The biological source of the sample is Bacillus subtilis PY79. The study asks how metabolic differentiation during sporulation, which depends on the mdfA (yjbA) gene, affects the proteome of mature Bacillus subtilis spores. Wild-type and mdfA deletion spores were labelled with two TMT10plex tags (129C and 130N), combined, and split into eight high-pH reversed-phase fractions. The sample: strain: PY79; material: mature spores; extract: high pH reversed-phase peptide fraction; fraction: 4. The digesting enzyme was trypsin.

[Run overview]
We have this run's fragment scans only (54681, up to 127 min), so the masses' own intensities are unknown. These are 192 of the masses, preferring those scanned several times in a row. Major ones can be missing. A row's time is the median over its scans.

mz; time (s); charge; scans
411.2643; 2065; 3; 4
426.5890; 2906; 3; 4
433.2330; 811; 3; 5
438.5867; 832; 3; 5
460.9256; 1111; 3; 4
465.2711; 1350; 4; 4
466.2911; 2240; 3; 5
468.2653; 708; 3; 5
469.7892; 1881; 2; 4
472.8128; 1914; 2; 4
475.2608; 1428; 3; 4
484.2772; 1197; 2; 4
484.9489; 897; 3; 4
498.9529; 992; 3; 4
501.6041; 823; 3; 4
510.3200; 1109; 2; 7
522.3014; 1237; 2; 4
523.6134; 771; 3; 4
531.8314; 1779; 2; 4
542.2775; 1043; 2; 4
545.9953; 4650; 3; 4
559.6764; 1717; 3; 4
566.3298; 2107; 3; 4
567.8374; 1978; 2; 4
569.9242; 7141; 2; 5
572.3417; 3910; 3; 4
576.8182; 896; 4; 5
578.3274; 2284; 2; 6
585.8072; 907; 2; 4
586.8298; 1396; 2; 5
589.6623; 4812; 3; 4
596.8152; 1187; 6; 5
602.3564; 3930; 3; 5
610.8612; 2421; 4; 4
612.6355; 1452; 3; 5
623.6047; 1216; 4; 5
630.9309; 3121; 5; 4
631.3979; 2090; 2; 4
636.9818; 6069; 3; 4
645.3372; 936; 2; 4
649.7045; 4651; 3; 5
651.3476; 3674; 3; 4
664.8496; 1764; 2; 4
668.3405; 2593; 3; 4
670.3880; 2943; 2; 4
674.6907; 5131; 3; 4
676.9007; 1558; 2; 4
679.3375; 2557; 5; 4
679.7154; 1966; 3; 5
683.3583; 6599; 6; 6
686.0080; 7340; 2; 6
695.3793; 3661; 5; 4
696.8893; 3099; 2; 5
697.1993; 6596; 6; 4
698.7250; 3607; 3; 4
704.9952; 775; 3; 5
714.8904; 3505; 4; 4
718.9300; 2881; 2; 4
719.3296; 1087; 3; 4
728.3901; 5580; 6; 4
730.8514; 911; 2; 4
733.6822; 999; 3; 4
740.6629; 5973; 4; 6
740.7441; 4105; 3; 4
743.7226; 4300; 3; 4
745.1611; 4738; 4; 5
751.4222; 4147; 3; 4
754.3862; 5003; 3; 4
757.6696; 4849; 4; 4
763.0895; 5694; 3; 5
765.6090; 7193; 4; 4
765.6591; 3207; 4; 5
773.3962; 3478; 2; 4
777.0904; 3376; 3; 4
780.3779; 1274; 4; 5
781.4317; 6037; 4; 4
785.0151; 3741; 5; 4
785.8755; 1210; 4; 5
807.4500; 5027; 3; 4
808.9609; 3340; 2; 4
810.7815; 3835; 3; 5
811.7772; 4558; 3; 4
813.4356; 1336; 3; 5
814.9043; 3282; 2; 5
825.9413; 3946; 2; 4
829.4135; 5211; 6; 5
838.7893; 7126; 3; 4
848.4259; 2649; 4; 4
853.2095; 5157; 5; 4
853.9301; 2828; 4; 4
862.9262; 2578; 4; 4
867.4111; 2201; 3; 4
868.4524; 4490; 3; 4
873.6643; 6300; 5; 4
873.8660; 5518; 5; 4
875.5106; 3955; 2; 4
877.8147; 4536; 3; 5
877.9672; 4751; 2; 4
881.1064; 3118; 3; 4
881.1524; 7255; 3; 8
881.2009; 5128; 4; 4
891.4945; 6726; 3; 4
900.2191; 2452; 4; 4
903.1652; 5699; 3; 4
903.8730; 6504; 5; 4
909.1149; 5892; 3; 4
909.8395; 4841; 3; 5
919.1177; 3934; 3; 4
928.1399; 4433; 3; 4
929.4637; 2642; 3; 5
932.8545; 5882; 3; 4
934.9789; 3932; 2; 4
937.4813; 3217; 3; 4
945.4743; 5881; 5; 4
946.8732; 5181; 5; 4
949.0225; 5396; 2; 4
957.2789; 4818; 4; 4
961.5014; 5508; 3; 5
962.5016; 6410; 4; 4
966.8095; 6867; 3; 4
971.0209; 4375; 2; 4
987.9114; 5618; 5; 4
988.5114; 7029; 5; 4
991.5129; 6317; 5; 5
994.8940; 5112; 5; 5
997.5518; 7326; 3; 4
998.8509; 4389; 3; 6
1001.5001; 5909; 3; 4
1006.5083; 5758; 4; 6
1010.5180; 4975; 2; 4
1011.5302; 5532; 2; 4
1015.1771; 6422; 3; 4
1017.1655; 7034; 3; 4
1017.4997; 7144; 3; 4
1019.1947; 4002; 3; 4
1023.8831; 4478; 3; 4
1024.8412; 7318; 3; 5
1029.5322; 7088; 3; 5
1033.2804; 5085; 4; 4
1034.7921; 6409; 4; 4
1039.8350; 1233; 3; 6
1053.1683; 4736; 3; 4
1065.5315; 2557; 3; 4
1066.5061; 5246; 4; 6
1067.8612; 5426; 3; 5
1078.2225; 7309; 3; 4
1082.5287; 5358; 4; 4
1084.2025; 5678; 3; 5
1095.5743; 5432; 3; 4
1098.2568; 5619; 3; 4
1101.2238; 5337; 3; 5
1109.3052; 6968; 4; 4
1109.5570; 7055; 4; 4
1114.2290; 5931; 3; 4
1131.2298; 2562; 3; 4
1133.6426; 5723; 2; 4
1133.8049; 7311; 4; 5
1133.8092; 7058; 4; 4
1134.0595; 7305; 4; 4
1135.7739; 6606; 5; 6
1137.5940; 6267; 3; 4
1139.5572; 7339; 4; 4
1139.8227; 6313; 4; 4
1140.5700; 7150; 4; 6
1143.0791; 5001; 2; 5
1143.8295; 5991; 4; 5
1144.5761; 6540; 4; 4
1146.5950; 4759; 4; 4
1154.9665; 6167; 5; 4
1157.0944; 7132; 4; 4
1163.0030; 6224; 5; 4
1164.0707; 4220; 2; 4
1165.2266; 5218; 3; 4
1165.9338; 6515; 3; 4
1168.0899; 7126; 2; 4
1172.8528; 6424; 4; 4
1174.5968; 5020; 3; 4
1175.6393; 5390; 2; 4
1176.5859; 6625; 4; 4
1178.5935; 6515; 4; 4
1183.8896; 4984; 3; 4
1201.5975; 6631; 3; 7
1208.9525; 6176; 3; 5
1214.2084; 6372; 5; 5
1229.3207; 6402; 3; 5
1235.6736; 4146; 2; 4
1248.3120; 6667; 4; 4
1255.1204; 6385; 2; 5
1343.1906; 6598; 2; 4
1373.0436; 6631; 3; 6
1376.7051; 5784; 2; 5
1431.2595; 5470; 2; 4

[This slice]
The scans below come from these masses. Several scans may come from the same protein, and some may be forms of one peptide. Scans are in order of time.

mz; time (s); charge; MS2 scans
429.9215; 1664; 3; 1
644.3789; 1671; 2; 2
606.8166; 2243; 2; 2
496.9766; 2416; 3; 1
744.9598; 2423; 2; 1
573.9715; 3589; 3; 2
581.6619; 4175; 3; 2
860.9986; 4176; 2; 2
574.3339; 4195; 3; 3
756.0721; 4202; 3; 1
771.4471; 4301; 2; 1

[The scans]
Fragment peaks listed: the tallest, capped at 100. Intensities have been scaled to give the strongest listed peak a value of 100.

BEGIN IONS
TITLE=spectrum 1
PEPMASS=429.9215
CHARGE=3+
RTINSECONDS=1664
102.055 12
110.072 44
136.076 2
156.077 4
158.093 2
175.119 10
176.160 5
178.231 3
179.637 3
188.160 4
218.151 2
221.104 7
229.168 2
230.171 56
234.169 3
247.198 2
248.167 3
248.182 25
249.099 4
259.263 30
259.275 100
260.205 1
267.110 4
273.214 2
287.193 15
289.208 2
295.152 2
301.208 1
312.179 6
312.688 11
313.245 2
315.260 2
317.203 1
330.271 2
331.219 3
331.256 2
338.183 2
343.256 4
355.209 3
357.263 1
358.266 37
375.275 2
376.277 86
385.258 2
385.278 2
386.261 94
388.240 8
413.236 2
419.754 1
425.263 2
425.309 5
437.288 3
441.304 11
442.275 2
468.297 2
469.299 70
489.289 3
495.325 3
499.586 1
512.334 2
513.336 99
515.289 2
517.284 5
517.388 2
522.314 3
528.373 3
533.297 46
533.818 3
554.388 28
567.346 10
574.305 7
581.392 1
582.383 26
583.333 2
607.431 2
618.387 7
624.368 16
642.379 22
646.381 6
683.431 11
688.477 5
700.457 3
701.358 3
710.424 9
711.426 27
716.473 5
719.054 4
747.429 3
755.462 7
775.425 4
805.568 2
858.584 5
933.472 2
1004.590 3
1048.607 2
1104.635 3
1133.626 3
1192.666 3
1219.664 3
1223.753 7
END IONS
Proposed peptide: [TMT6plex]-GVM[Oxidation]IEHK[TMT6plex] - secure
Peaks accounted for:
- y1, 376.277
- y2, 513.336
- y3, 642.379
- y4, 755.462
- b1, 287.193
- b2, 386.261
- b3, 533.297
- b4, 646.381
- b5, 775.425
- y2-18, 495.325
- y3-18, 624.368
- y3-18(2+), 312.688
- b3-64, 469.299
- b3-18, 515.289
- b4-64, 582.383
- b5-64, 711.426
- a2, 358.266
- a4, 618.387
- a5, 747.429
- internal-EH-18, 249.099
- internal-EH, 267.110
- E immonium, 102.055
- H immonium, 110.072
- tag ion, 230.171

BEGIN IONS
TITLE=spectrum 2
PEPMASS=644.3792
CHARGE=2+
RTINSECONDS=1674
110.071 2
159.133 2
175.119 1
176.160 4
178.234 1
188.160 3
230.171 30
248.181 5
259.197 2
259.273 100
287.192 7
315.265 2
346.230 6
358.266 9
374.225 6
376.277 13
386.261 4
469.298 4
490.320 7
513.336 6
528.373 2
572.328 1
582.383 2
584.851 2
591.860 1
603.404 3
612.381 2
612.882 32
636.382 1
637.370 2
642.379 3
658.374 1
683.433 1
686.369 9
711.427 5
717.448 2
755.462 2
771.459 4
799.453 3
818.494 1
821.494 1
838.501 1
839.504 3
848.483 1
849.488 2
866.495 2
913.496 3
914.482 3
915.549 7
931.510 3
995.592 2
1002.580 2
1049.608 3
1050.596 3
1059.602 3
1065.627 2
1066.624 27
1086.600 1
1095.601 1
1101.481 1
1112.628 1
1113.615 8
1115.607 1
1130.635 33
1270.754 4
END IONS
Same neutral mass as scan 1, in a different charge state and at about the same time. Shared peaks include scan 1's b1, b2, y1, y2, y3 and y4.
Proposed peptide: [TMT6plex]-GVM[Oxidation]IEHK[TMT6plex] - probable
Peaks accounted for:
- y1, 376.277
- y2, 513.336
- y3, 642.379
- y4, 755.462
- b1, 287.192
- b2, 386.261
- y5-64, 838.501
- b3-64, 469.298
- b4-64, 582.383
- b5-64, 711.427
- b6-64, 848.483
- a1, 259.197
- a2, 358.266
- prec-64(2+), 612.381
- H immonium, 110.071
- tag ion, 230.171

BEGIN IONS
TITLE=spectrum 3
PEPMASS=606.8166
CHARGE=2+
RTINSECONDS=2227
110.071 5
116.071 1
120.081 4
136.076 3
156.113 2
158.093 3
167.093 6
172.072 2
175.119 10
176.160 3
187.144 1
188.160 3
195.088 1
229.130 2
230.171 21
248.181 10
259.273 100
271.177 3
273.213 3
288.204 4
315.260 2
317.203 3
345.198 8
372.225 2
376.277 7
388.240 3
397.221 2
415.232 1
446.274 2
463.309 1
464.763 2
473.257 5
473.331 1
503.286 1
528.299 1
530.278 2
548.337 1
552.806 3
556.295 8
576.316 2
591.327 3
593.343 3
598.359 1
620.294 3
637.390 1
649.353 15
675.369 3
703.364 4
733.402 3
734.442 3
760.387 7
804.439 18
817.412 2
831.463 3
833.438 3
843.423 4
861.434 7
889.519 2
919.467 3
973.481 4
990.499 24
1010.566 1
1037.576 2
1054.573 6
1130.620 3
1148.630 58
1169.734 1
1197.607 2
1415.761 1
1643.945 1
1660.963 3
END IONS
Proposed peptide: [TMT6plex]-DAGM[Oxidation]FGTLR - probable
Peaks accounted for:
- y1, 175.119
- y2, 288.204
- y4, 446.274
- y5, 593.343
- b1, 345.198
- b3, 473.257
- b4, 620.294
- y1-17, 158.093
- y2-17, 271.177
- y3-17, 372.225
- y5-17, 576.316
- y7-64, 733.402
- y8-64, 804.439
- b4-64, 556.295
- b5-64, 703.364
- b6-64, 760.387
- b7-64, 861.434
- a1, 317.203
- a2, 388.240
- F immonium, 120.081
- tag ion, 230.171

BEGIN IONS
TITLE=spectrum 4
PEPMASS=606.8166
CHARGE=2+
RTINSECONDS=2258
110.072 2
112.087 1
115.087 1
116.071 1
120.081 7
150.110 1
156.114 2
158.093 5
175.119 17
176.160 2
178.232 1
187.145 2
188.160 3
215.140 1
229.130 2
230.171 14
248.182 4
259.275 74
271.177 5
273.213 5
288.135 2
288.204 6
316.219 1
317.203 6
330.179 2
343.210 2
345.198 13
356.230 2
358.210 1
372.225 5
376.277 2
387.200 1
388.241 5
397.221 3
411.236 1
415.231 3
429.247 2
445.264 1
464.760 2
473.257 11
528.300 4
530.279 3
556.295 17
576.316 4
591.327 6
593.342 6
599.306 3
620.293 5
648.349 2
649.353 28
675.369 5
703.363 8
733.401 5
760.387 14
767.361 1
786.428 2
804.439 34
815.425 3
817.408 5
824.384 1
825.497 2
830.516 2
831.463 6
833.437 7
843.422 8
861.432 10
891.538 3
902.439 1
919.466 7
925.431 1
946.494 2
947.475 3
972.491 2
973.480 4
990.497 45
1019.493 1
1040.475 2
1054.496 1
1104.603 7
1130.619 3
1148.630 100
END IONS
Same precursor as scan 3. The peaks in common include scan 3's b1, b3, b4, y1, y2 and y5.
Proposed peptide: [TMT6plex]-DAGM[Oxidation]FGTLR - secure
Peaks accounted for:
- y1, 175.119
- y2, 288.204
- y5, 593.342
- b1, 345.198
- b3, 473.257
- b4, 620.293
- b5, 767.361
- b6, 824.384
- b7, 925.431
- y1-17, 158.093
- y2-17, 271.177
- y3-17, 372.225
- y4-17, 429.247
- y5-17, 576.316
- y7-64, 733.401
- y8-64, 804.439
- b4-64, 556.295
- b5-64, 703.363
- b6-64, 760.387
- b7-64, 861.432
- a1, 317.203
- a2, 388.241
- a3, 445.264
- R-17 immonium, 112.087
- F immonium, 120.081
- tag ion, 230.171

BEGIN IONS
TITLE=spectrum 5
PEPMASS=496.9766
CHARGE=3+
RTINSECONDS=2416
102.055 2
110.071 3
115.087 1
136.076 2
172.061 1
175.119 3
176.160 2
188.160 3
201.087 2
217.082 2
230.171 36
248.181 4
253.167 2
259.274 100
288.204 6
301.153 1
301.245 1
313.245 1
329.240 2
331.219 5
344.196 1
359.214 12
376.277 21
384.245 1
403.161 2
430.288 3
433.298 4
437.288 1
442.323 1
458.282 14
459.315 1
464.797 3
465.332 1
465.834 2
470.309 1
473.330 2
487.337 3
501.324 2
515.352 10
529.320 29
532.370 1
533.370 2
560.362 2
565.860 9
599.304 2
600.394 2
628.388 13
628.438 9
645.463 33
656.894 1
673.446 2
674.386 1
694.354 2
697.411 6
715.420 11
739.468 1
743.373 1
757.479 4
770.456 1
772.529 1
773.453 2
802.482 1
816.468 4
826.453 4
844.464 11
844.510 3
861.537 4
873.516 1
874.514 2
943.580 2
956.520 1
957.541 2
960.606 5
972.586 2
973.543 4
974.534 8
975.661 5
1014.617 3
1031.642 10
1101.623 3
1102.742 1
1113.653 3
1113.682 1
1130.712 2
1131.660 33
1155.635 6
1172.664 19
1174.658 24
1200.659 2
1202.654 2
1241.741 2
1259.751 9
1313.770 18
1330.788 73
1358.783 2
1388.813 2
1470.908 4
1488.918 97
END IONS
Proposed peptide: [TMT6plex]-EVAVSELRK[TMT6plex] - secure
Peaks accounted for:
- y1, 376.277
- y3, 645.463
- y5, 861.537
- y6, 960.606
- y7, 1031.642
- y8, 1130.712
- y8(2+), 565.860
- b1, 359.214
- b2, 458.282
- b3, 529.320
- b4, 628.388
- b5, 715.420
- b6, 844.464
- b7, 957.541
- b8, 1113.653
- y2-17, 515.352
- y3-17, 628.438
- y4-17, 757.479
- y5-17, 844.510
- y6-17, 943.580
- y7-17, 1014.617
- y8-17, 1113.682
- b5-18, 697.411
- b6-18, 826.453
- a1, 331.219
- a2, 430.288
- a3, 501.324
- a4, 600.394
- a6, 816.468
- prec, 1488.918
- E immonium, 102.055
- tag ion, 230.171

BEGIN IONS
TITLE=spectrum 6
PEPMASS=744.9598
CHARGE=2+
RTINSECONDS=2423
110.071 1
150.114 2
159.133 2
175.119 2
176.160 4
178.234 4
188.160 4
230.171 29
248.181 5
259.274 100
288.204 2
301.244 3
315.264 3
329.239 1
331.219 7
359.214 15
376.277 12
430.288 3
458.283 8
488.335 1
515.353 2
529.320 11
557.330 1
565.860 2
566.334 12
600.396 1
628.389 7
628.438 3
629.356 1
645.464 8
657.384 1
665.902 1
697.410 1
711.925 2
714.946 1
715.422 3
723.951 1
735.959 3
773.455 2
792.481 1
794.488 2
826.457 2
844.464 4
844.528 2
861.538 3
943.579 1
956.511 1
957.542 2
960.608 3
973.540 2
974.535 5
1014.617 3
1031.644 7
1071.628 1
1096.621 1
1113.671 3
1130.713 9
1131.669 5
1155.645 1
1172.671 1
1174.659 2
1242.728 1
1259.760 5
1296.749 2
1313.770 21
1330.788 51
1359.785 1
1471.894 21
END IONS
Same neutral mass as scan 5, at another charge and at about the same time. The peaks in common include scan 5's b7, y1, y3, y5, y6, y7, y8 and y8(2+).
Proposed peptide: [TMT6plex]-EVAVSELRK[TMT6plex] - secure
Peaks accounted for:
- y1, 376.277
- y3, 645.464
- y5, 861.538
- y6, 960.608
- y7, 1031.644
- y8, 1130.713
- y8(2+), 565.860
- b1, 359.214
- b2, 458.283
- b3, 529.320
- b4, 628.389
- b5, 715.422
- b6, 844.464
- b7, 957.542
- b8(2+), 557.330
- y2-17, 515.353
- y3-17, 628.438
- y6-17, 943.579
- y7-17, 1014.617
- b5-18, 697.410
- b6-18, 826.457
- b8-17, 1096.621
- a1, 331.219
- a2, 430.288
- a4, 600.396
- prec-18(2+), 735.959
- tag ion, 230.171

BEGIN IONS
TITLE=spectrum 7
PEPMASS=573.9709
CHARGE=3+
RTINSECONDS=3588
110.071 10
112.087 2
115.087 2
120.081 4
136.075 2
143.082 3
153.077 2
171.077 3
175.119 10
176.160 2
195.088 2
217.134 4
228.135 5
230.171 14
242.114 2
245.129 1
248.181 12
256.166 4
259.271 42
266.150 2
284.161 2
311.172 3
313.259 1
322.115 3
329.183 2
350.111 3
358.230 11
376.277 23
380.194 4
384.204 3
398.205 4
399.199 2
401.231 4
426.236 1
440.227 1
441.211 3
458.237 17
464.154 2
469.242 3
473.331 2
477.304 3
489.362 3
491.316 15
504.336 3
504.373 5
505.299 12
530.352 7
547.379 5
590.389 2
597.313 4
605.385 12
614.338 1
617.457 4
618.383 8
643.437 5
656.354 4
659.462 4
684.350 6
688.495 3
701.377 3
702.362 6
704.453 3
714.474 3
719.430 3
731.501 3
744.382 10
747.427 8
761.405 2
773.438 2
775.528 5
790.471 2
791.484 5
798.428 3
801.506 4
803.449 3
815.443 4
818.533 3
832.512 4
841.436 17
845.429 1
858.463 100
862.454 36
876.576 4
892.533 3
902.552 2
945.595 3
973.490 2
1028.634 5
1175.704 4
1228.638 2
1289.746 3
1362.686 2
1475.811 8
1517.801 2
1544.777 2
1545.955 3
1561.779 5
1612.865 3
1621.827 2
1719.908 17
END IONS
Proposed peptide: [TMT6plex]-QFLEDPFRPGER - secure
Peaks accounted for:
- y1, 175.119
- y4, 458.237
- y5, 614.338
- y6, 761.405
- y7, 858.463
- y8, 973.490
- y11, 1362.686
- b1, 358.230
- b2, 505.299
- b3, 618.383
- b4, 747.427
- b5, 862.454
- y4-18, 440.227
- y4-17, 441.211
- y5-17, 597.313
- y6-17, 744.382
- y7-17, 841.436
- b5-17, 845.429
- a2, 477.304
- a3, 590.389
- a4, 719.430
- prec, 1719.908
- internal-PF-28, 217.134
- internal-PF, 245.129
- internal-PFR, 401.231
- internal-PFRPGE, 684.350
- R-17 immonium, 112.087
- F immonium, 120.081
- tag ion, 230.171

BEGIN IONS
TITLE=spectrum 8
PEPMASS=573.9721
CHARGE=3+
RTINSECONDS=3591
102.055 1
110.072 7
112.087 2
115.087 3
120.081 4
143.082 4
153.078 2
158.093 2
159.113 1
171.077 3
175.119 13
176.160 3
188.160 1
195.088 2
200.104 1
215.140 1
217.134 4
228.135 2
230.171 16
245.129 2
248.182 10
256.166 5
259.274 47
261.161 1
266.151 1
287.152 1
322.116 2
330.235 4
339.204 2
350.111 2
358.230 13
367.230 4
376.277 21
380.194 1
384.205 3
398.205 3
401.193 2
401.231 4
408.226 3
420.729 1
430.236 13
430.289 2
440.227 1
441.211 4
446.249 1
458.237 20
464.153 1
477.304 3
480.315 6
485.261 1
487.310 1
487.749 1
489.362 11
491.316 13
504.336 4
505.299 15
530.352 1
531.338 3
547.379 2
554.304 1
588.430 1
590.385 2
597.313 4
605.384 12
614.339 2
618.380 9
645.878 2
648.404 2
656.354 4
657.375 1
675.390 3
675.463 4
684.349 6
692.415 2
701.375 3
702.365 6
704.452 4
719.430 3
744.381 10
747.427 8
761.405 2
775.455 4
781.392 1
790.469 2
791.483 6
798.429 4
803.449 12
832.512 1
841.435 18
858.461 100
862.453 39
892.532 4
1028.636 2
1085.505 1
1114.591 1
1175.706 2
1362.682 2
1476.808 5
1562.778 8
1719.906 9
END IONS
Same precursor as scan 7 and at about the same time. The peaks in common include that scan's b4, b5, y1, y4, y5, y6, y7 and y11.
Proposed peptide: [TMT6plex]-QFLEDPFRPGER - secure
Peaks accounted for:
- y1, 175.119
- y4, 458.237
- y5, 614.339
- y6, 761.405
- y7, 858.461
- y11, 1362.682
- b1, 358.230
- b2, 505.299
- b3, 618.380
- b4, 747.427
- b5, 862.453
- y1-17, 158.093
- y4-18, 440.227
- y4-17, 441.211
- y5-17, 597.313
- y6-17, 744.381
- y7-17, 841.435
- y7-18(2+), 420.729
- y9-17, 1085.505
- a1, 330.235
- a2, 477.304
- a3, 590.385
- a4, 719.430
- prec, 1719.906
- internal-PF-28, 217.134
- internal-PF, 245.129
- internal-FL, 261.161
- internal-PFR, 401.231
- internal-PFRPGE, 684.349
- E immonium, 102.055
- R-17 immonium, 112.087
- F immonium, 120.081
- tag ion, 230.171

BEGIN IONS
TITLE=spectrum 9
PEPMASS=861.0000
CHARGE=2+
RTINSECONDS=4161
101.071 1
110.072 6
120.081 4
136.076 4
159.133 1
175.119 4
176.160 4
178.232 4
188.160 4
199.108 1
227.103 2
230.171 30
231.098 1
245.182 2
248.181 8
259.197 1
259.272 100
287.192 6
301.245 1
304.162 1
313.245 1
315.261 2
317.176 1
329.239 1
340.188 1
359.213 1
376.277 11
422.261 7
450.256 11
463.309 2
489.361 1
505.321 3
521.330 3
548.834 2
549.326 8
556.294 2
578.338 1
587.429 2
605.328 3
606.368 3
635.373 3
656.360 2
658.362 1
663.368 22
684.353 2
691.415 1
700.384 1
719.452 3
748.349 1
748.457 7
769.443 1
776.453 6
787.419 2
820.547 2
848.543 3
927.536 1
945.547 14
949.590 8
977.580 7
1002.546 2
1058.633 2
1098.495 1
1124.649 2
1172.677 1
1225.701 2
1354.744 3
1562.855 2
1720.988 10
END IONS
Proposed peptide: [TMT6plex]-GYVNLPELTEK[TMT6plex] - secure
Peaks accounted for:
- y1, 376.277
- y2, 505.321
- y3, 606.368
- y4, 719.452
- y6, 945.547
- y7, 1058.633
- y8, 1172.677
- b1, 287.192
- b2, 450.256
- b3, 549.326
- b4, 663.368
- b5, 776.453
- b7, 1002.546
- y6-18, 927.536
- a1, 259.197
- a2, 422.261
- a3, 521.330
- a4, 635.373
- a5, 748.457
- prec, 1720.988
- internal-LPE, 340.188
- Y immonium, 136.076
- tag ion, 230.171

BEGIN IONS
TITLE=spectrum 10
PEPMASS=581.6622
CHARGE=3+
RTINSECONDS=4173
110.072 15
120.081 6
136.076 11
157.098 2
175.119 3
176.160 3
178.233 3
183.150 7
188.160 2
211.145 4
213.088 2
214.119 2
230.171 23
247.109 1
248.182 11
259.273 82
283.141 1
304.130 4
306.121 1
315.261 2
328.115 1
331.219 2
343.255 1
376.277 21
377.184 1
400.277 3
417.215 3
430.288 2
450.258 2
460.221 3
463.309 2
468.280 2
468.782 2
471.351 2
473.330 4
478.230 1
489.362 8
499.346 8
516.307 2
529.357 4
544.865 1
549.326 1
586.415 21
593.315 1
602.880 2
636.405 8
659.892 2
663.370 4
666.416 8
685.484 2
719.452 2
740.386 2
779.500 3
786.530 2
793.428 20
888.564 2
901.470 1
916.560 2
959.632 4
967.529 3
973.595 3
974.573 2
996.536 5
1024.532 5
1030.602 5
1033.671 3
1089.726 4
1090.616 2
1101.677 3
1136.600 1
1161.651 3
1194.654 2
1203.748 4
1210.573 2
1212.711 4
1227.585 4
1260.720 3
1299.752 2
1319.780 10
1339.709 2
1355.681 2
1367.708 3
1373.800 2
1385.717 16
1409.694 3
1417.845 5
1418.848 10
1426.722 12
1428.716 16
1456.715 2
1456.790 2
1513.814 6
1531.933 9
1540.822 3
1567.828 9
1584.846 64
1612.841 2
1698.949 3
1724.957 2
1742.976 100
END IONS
Proposed peptide: [TMT6plex]-GYVNLPELTEK[TMT6plex] with a sodium ion in place of a proton (+21.982 Da) (unlocalised) - uncertain
Peaks accounted for:
- y1, 376.277
- y4, 719.452
- y6, 967.529
- y8, 1194.654
- y10, 1456.790
- b2, 450.258
- b3, 549.326
- b4, 663.370
- b7, 1024.532
- b10, 1367.708
- a7, 996.536
- a10, 1339.709
- prec, 1742.976
- Y immonium, 136.076
- tag ion, 230.171

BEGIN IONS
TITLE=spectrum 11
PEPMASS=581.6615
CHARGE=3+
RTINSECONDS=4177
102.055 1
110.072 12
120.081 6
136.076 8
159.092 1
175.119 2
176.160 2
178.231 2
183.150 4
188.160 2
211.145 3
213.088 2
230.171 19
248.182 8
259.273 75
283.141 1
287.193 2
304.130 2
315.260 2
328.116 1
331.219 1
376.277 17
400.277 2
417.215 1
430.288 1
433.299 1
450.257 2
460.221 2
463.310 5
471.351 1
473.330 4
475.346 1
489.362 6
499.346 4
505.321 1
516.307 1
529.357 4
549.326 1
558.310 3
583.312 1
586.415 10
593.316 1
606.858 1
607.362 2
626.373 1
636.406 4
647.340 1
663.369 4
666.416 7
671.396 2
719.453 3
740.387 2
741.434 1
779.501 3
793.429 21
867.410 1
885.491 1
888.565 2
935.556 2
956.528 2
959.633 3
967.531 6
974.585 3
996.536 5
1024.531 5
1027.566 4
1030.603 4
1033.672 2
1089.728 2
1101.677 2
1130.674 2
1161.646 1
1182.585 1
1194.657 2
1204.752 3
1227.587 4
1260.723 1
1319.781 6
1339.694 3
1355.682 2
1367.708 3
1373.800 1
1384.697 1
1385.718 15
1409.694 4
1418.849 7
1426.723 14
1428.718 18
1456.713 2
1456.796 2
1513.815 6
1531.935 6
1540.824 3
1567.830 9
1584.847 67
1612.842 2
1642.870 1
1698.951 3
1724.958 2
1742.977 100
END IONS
Proposed peptide: [TMT6plex]-GYVNLPELTEK[TMT6plex] with a sodium ion in place of a proton (+21.982 Da) (unlocalised) - uncertain
Peaks accounted for:
- y1, 376.277
- y2, 505.321
- y4, 719.453
- y6, 967.531
- y8, 1194.657
- y10, 1456.796
- b1, 287.193
- b2, 450.257
- b3, 549.326
- b4, 663.369
- b7, 1024.531
- b10, 1367.708
- a7, 996.536
- prec, 1742.977
- E immonium, 102.055
- Y immonium, 136.076
- tag ion, 230.171

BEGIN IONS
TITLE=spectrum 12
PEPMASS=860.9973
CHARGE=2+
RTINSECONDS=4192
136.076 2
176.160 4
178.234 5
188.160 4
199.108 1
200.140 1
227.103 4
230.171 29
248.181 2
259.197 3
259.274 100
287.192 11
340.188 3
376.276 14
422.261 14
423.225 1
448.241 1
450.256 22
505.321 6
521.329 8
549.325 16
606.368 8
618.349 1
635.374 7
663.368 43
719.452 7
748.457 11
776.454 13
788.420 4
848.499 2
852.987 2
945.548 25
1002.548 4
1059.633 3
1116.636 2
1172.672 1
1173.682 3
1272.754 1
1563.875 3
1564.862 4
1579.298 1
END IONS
The same precursor as scan 9. The peaks in common include that scan's b5, b7, y1, y2, y3, y4, y6 and y8.
Proposed peptide: [TMT6plex]-GYVNLPELTEK[TMT6plex] - secure
Peaks accounted for:
- y1, 376.276
- y2, 505.321
- y3, 606.368
- y4, 719.452
- y5, 848.499
- y6, 945.548
- y8, 1172.672
- b1, 287.192
- b2, 450.256
- b3, 549.325
- b4, 663.368
- b5, 776.454
- b7, 1002.548
- a1, 259.197
- a2, 422.261
- a3, 521.329
- a4, 635.374
- a5, 748.457
- internal-PE-28, 199.108
- internal-PE, 227.103
- internal-LPE, 340.188
- Y immonium, 136.076
- tag ion, 230.171

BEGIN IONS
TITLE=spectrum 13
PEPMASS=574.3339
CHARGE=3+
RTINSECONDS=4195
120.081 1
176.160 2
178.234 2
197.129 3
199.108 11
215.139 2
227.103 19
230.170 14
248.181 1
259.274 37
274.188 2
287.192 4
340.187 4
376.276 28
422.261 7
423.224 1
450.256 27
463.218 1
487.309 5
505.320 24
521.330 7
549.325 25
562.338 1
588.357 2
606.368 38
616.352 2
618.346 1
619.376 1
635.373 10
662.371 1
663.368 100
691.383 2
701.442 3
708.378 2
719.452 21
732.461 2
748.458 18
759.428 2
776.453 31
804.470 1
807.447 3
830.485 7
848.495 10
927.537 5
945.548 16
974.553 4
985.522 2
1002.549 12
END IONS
Same neutral mass as scan 12, at another charge and at about the same time. Shared peaks include that scan's b5, b7, y1, y2, y3, y4, y5 and y6.
Proposed peptide: [TMT6plex]-GYVNLPELTEK[TMT6plex] - secure
Peaks accounted for:
- y1, 376.276
- y2, 505.320
- y3, 606.368
- y4, 719.452
- y5, 848.495
- y6, 945.548
- b1, 287.192
- b2, 450.256
- b3, 549.325
- b4, 663.368
- b5, 776.453
- b7, 1002.549
- y2-18, 487.309
- y3-18, 588.357
- y4-18, 701.442
- y5-18, 830.485
- y6-18, 927.537
- b5-17, 759.428
- b7-17, 985.522
- a2, 422.261
- a3, 521.330
- a4, 635.373
- a5, 748.458
- a7, 974.553
- internal-LT-18, 197.129
- internal-PE-28, 199.108
- internal-LT, 215.139
- internal-PE, 227.103
- internal-LPE, 340.187
- tag ion, 230.170

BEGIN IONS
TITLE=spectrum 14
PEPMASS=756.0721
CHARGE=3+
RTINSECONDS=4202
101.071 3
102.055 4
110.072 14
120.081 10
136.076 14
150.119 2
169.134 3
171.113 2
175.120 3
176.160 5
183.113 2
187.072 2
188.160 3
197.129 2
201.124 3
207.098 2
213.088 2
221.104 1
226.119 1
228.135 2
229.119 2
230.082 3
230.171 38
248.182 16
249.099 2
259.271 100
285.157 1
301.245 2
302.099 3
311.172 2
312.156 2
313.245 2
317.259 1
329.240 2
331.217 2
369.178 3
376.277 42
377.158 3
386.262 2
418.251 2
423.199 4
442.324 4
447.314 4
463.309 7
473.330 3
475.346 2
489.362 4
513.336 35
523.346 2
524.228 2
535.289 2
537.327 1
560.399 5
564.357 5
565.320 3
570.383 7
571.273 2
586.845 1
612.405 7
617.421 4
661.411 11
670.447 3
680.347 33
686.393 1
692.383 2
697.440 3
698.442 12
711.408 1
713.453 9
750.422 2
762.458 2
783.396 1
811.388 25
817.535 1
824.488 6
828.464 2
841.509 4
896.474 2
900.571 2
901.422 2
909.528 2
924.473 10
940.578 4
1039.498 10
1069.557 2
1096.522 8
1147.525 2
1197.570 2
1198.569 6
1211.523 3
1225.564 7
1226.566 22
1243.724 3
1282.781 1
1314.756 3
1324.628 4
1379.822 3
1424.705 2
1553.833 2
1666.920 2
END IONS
Proposed peptide: [TMT6plex]-TSFDMIDGEVVQTVHK[TMT6plex] selected as M+2 - secure
Peaks accounted for:
- y1, 376.277
- y2, 513.336
- y3, 612.405
- y4, 713.453
- y5, 841.509
- y6, 940.578
- b1, 331.217
- b2, 418.251
- b3, 565.320
- b4, 680.347
- b5, 811.388
- b6, 924.473
- b7, 1039.498
- b8, 1096.522
- b9, 1225.564
- b10, 1324.628
- y5-17, 824.488
- a3, 537.327
- a5, 783.396
- a6, 896.474
- a9, 1197.570
- internal-DGE, 302.099
- Q immonium, 101.071
- E immonium, 102.055
- H immonium, 110.072
- F immonium, 120.081
- tag ion, 230.171
- a9 13C, 1198.569
- b9 13C, 1226.566

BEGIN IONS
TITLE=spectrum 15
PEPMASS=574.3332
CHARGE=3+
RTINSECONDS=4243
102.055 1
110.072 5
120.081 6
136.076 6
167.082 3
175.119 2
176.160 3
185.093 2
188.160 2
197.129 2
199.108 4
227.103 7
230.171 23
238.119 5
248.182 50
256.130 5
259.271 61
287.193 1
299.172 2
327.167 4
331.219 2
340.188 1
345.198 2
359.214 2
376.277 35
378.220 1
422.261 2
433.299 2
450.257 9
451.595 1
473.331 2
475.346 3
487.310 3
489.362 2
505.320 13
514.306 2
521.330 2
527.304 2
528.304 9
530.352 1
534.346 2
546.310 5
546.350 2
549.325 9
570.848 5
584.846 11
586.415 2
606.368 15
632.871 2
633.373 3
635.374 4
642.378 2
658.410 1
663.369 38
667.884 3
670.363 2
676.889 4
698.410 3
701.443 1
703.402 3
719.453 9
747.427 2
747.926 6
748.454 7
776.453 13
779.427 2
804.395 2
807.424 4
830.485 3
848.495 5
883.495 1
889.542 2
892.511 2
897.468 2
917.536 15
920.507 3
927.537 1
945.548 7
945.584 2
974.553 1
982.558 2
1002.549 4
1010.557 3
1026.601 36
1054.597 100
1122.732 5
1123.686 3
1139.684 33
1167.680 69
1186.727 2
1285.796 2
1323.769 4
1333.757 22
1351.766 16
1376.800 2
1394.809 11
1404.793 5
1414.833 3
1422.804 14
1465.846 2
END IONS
Same precursor as scan 13. Recurring here: scan 13's b5, b7, y1, y2, y3, y4, y5 and y6.
Proposed peptide: [TMT6plex]-GYVNLPELTEK[TMT6plex] - secure
Peaks accounted for:
- y1, 376.277
- y2, 505.320
- y3, 606.368
- y4, 719.453
- y5, 848.495
- y6, 945.548
- b1, 287.193
- b2, 450.257
- b3, 549.325
- b4, 663.369
- b5, 776.453
- b7, 1002.549
- y2-18, 487.310
- y4-18, 701.443
- y5-18, 830.485
- y6-18, 927.537
- a2, 422.261
- a3, 521.330
- a4, 635.374
- a5, 748.454
- a7, 974.553
- internal-LPE, 340.188
- E immonium, 102.055
- Y immonium, 136.076
- tag ion, 230.171

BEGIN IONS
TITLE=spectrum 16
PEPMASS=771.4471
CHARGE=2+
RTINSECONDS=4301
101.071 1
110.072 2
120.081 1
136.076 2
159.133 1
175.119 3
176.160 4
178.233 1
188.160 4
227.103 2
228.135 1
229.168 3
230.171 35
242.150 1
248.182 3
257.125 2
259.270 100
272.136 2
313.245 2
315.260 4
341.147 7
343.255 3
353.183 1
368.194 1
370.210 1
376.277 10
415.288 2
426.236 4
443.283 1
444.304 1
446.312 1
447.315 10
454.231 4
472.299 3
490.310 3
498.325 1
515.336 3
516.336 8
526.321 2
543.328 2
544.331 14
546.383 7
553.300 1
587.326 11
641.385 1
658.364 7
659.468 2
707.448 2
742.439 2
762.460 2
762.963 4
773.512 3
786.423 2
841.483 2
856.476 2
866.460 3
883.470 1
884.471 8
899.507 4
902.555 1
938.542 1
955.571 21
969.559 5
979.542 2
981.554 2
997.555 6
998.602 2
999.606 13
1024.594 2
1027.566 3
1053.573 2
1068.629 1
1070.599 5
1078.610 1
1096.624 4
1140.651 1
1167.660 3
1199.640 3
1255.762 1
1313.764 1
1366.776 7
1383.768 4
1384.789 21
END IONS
Proposed peptide: [TMT6plex]-LEN[Deamidated]AIQQLINR - secure
Peaks accounted for:
- y1, 175.119
- y4, 515.336
- y8, 955.571
- y9, 1070.599
- y10, 1199.640
- b1, 343.255
- b2, 472.299
- b3, 587.326
- b4, 658.364
- b6, 899.507
- b7, 1027.566
- b8, 1140.651
- y2-17, 272.136
- y8-17, 938.542
- y9-17, 1053.573
- a1, 315.260
- a2, 444.304
- Q immonium, 101.071
- tag ion, 230.171

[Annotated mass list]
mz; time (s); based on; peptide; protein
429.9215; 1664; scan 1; [TMT6plex]-GVM[Oxidation]IEHK[TMT6plex]; srfAB
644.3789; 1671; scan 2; [TMT6plex]-GVM[Oxidation]IEHK[TMT6plex]; srfAB
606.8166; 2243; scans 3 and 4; [TMT6plex]-DAGM[Oxidation]FGTLR; srfAB
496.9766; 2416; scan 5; [TMT6plex]-EVAVSELRK[TMT6plex]; srfAB
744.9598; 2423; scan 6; [TMT6plex]-EVAVSELRK[TMT6plex]; srfAB
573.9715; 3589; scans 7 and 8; [TMT6plex]-QFLEDPFRPGER; srfAB
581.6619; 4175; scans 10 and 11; [TMT6plex]-GYVNLPELTEK[TMT6plex] and a sodium ion in place of a proton (+21.982 Da), position not fixed by the fragments (only a guess); srfAB, if the peptide is right
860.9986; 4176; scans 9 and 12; [TMT6plex]-GYVNLPELTEK[TMT6plex]; srfAB
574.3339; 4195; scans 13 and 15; [TMT6plex]-GYVNLPELTEK[TMT6plex]; srfAB
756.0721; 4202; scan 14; [TMT6plex]-TSFDMIDGEVVQTVHK[TMT6plex] selected as M+2; srfAB
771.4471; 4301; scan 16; [TMT6plex]-LEN[Deamidated]AIQQLINR; srfAB

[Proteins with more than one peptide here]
- Scans 1, 2, 3, 4, 5, 6, 7, 8, 9, 12, 13, 14, 15 and 16: 7 peptides of Surfactin synthase subunit 2 (srfAB, Q04747). These scans cover residues 623-629, 714-722, 813-835, 909-917, 1097-1107 and 1113-1128 of its 3583 residues. Scans 10 and 11 may belong here too.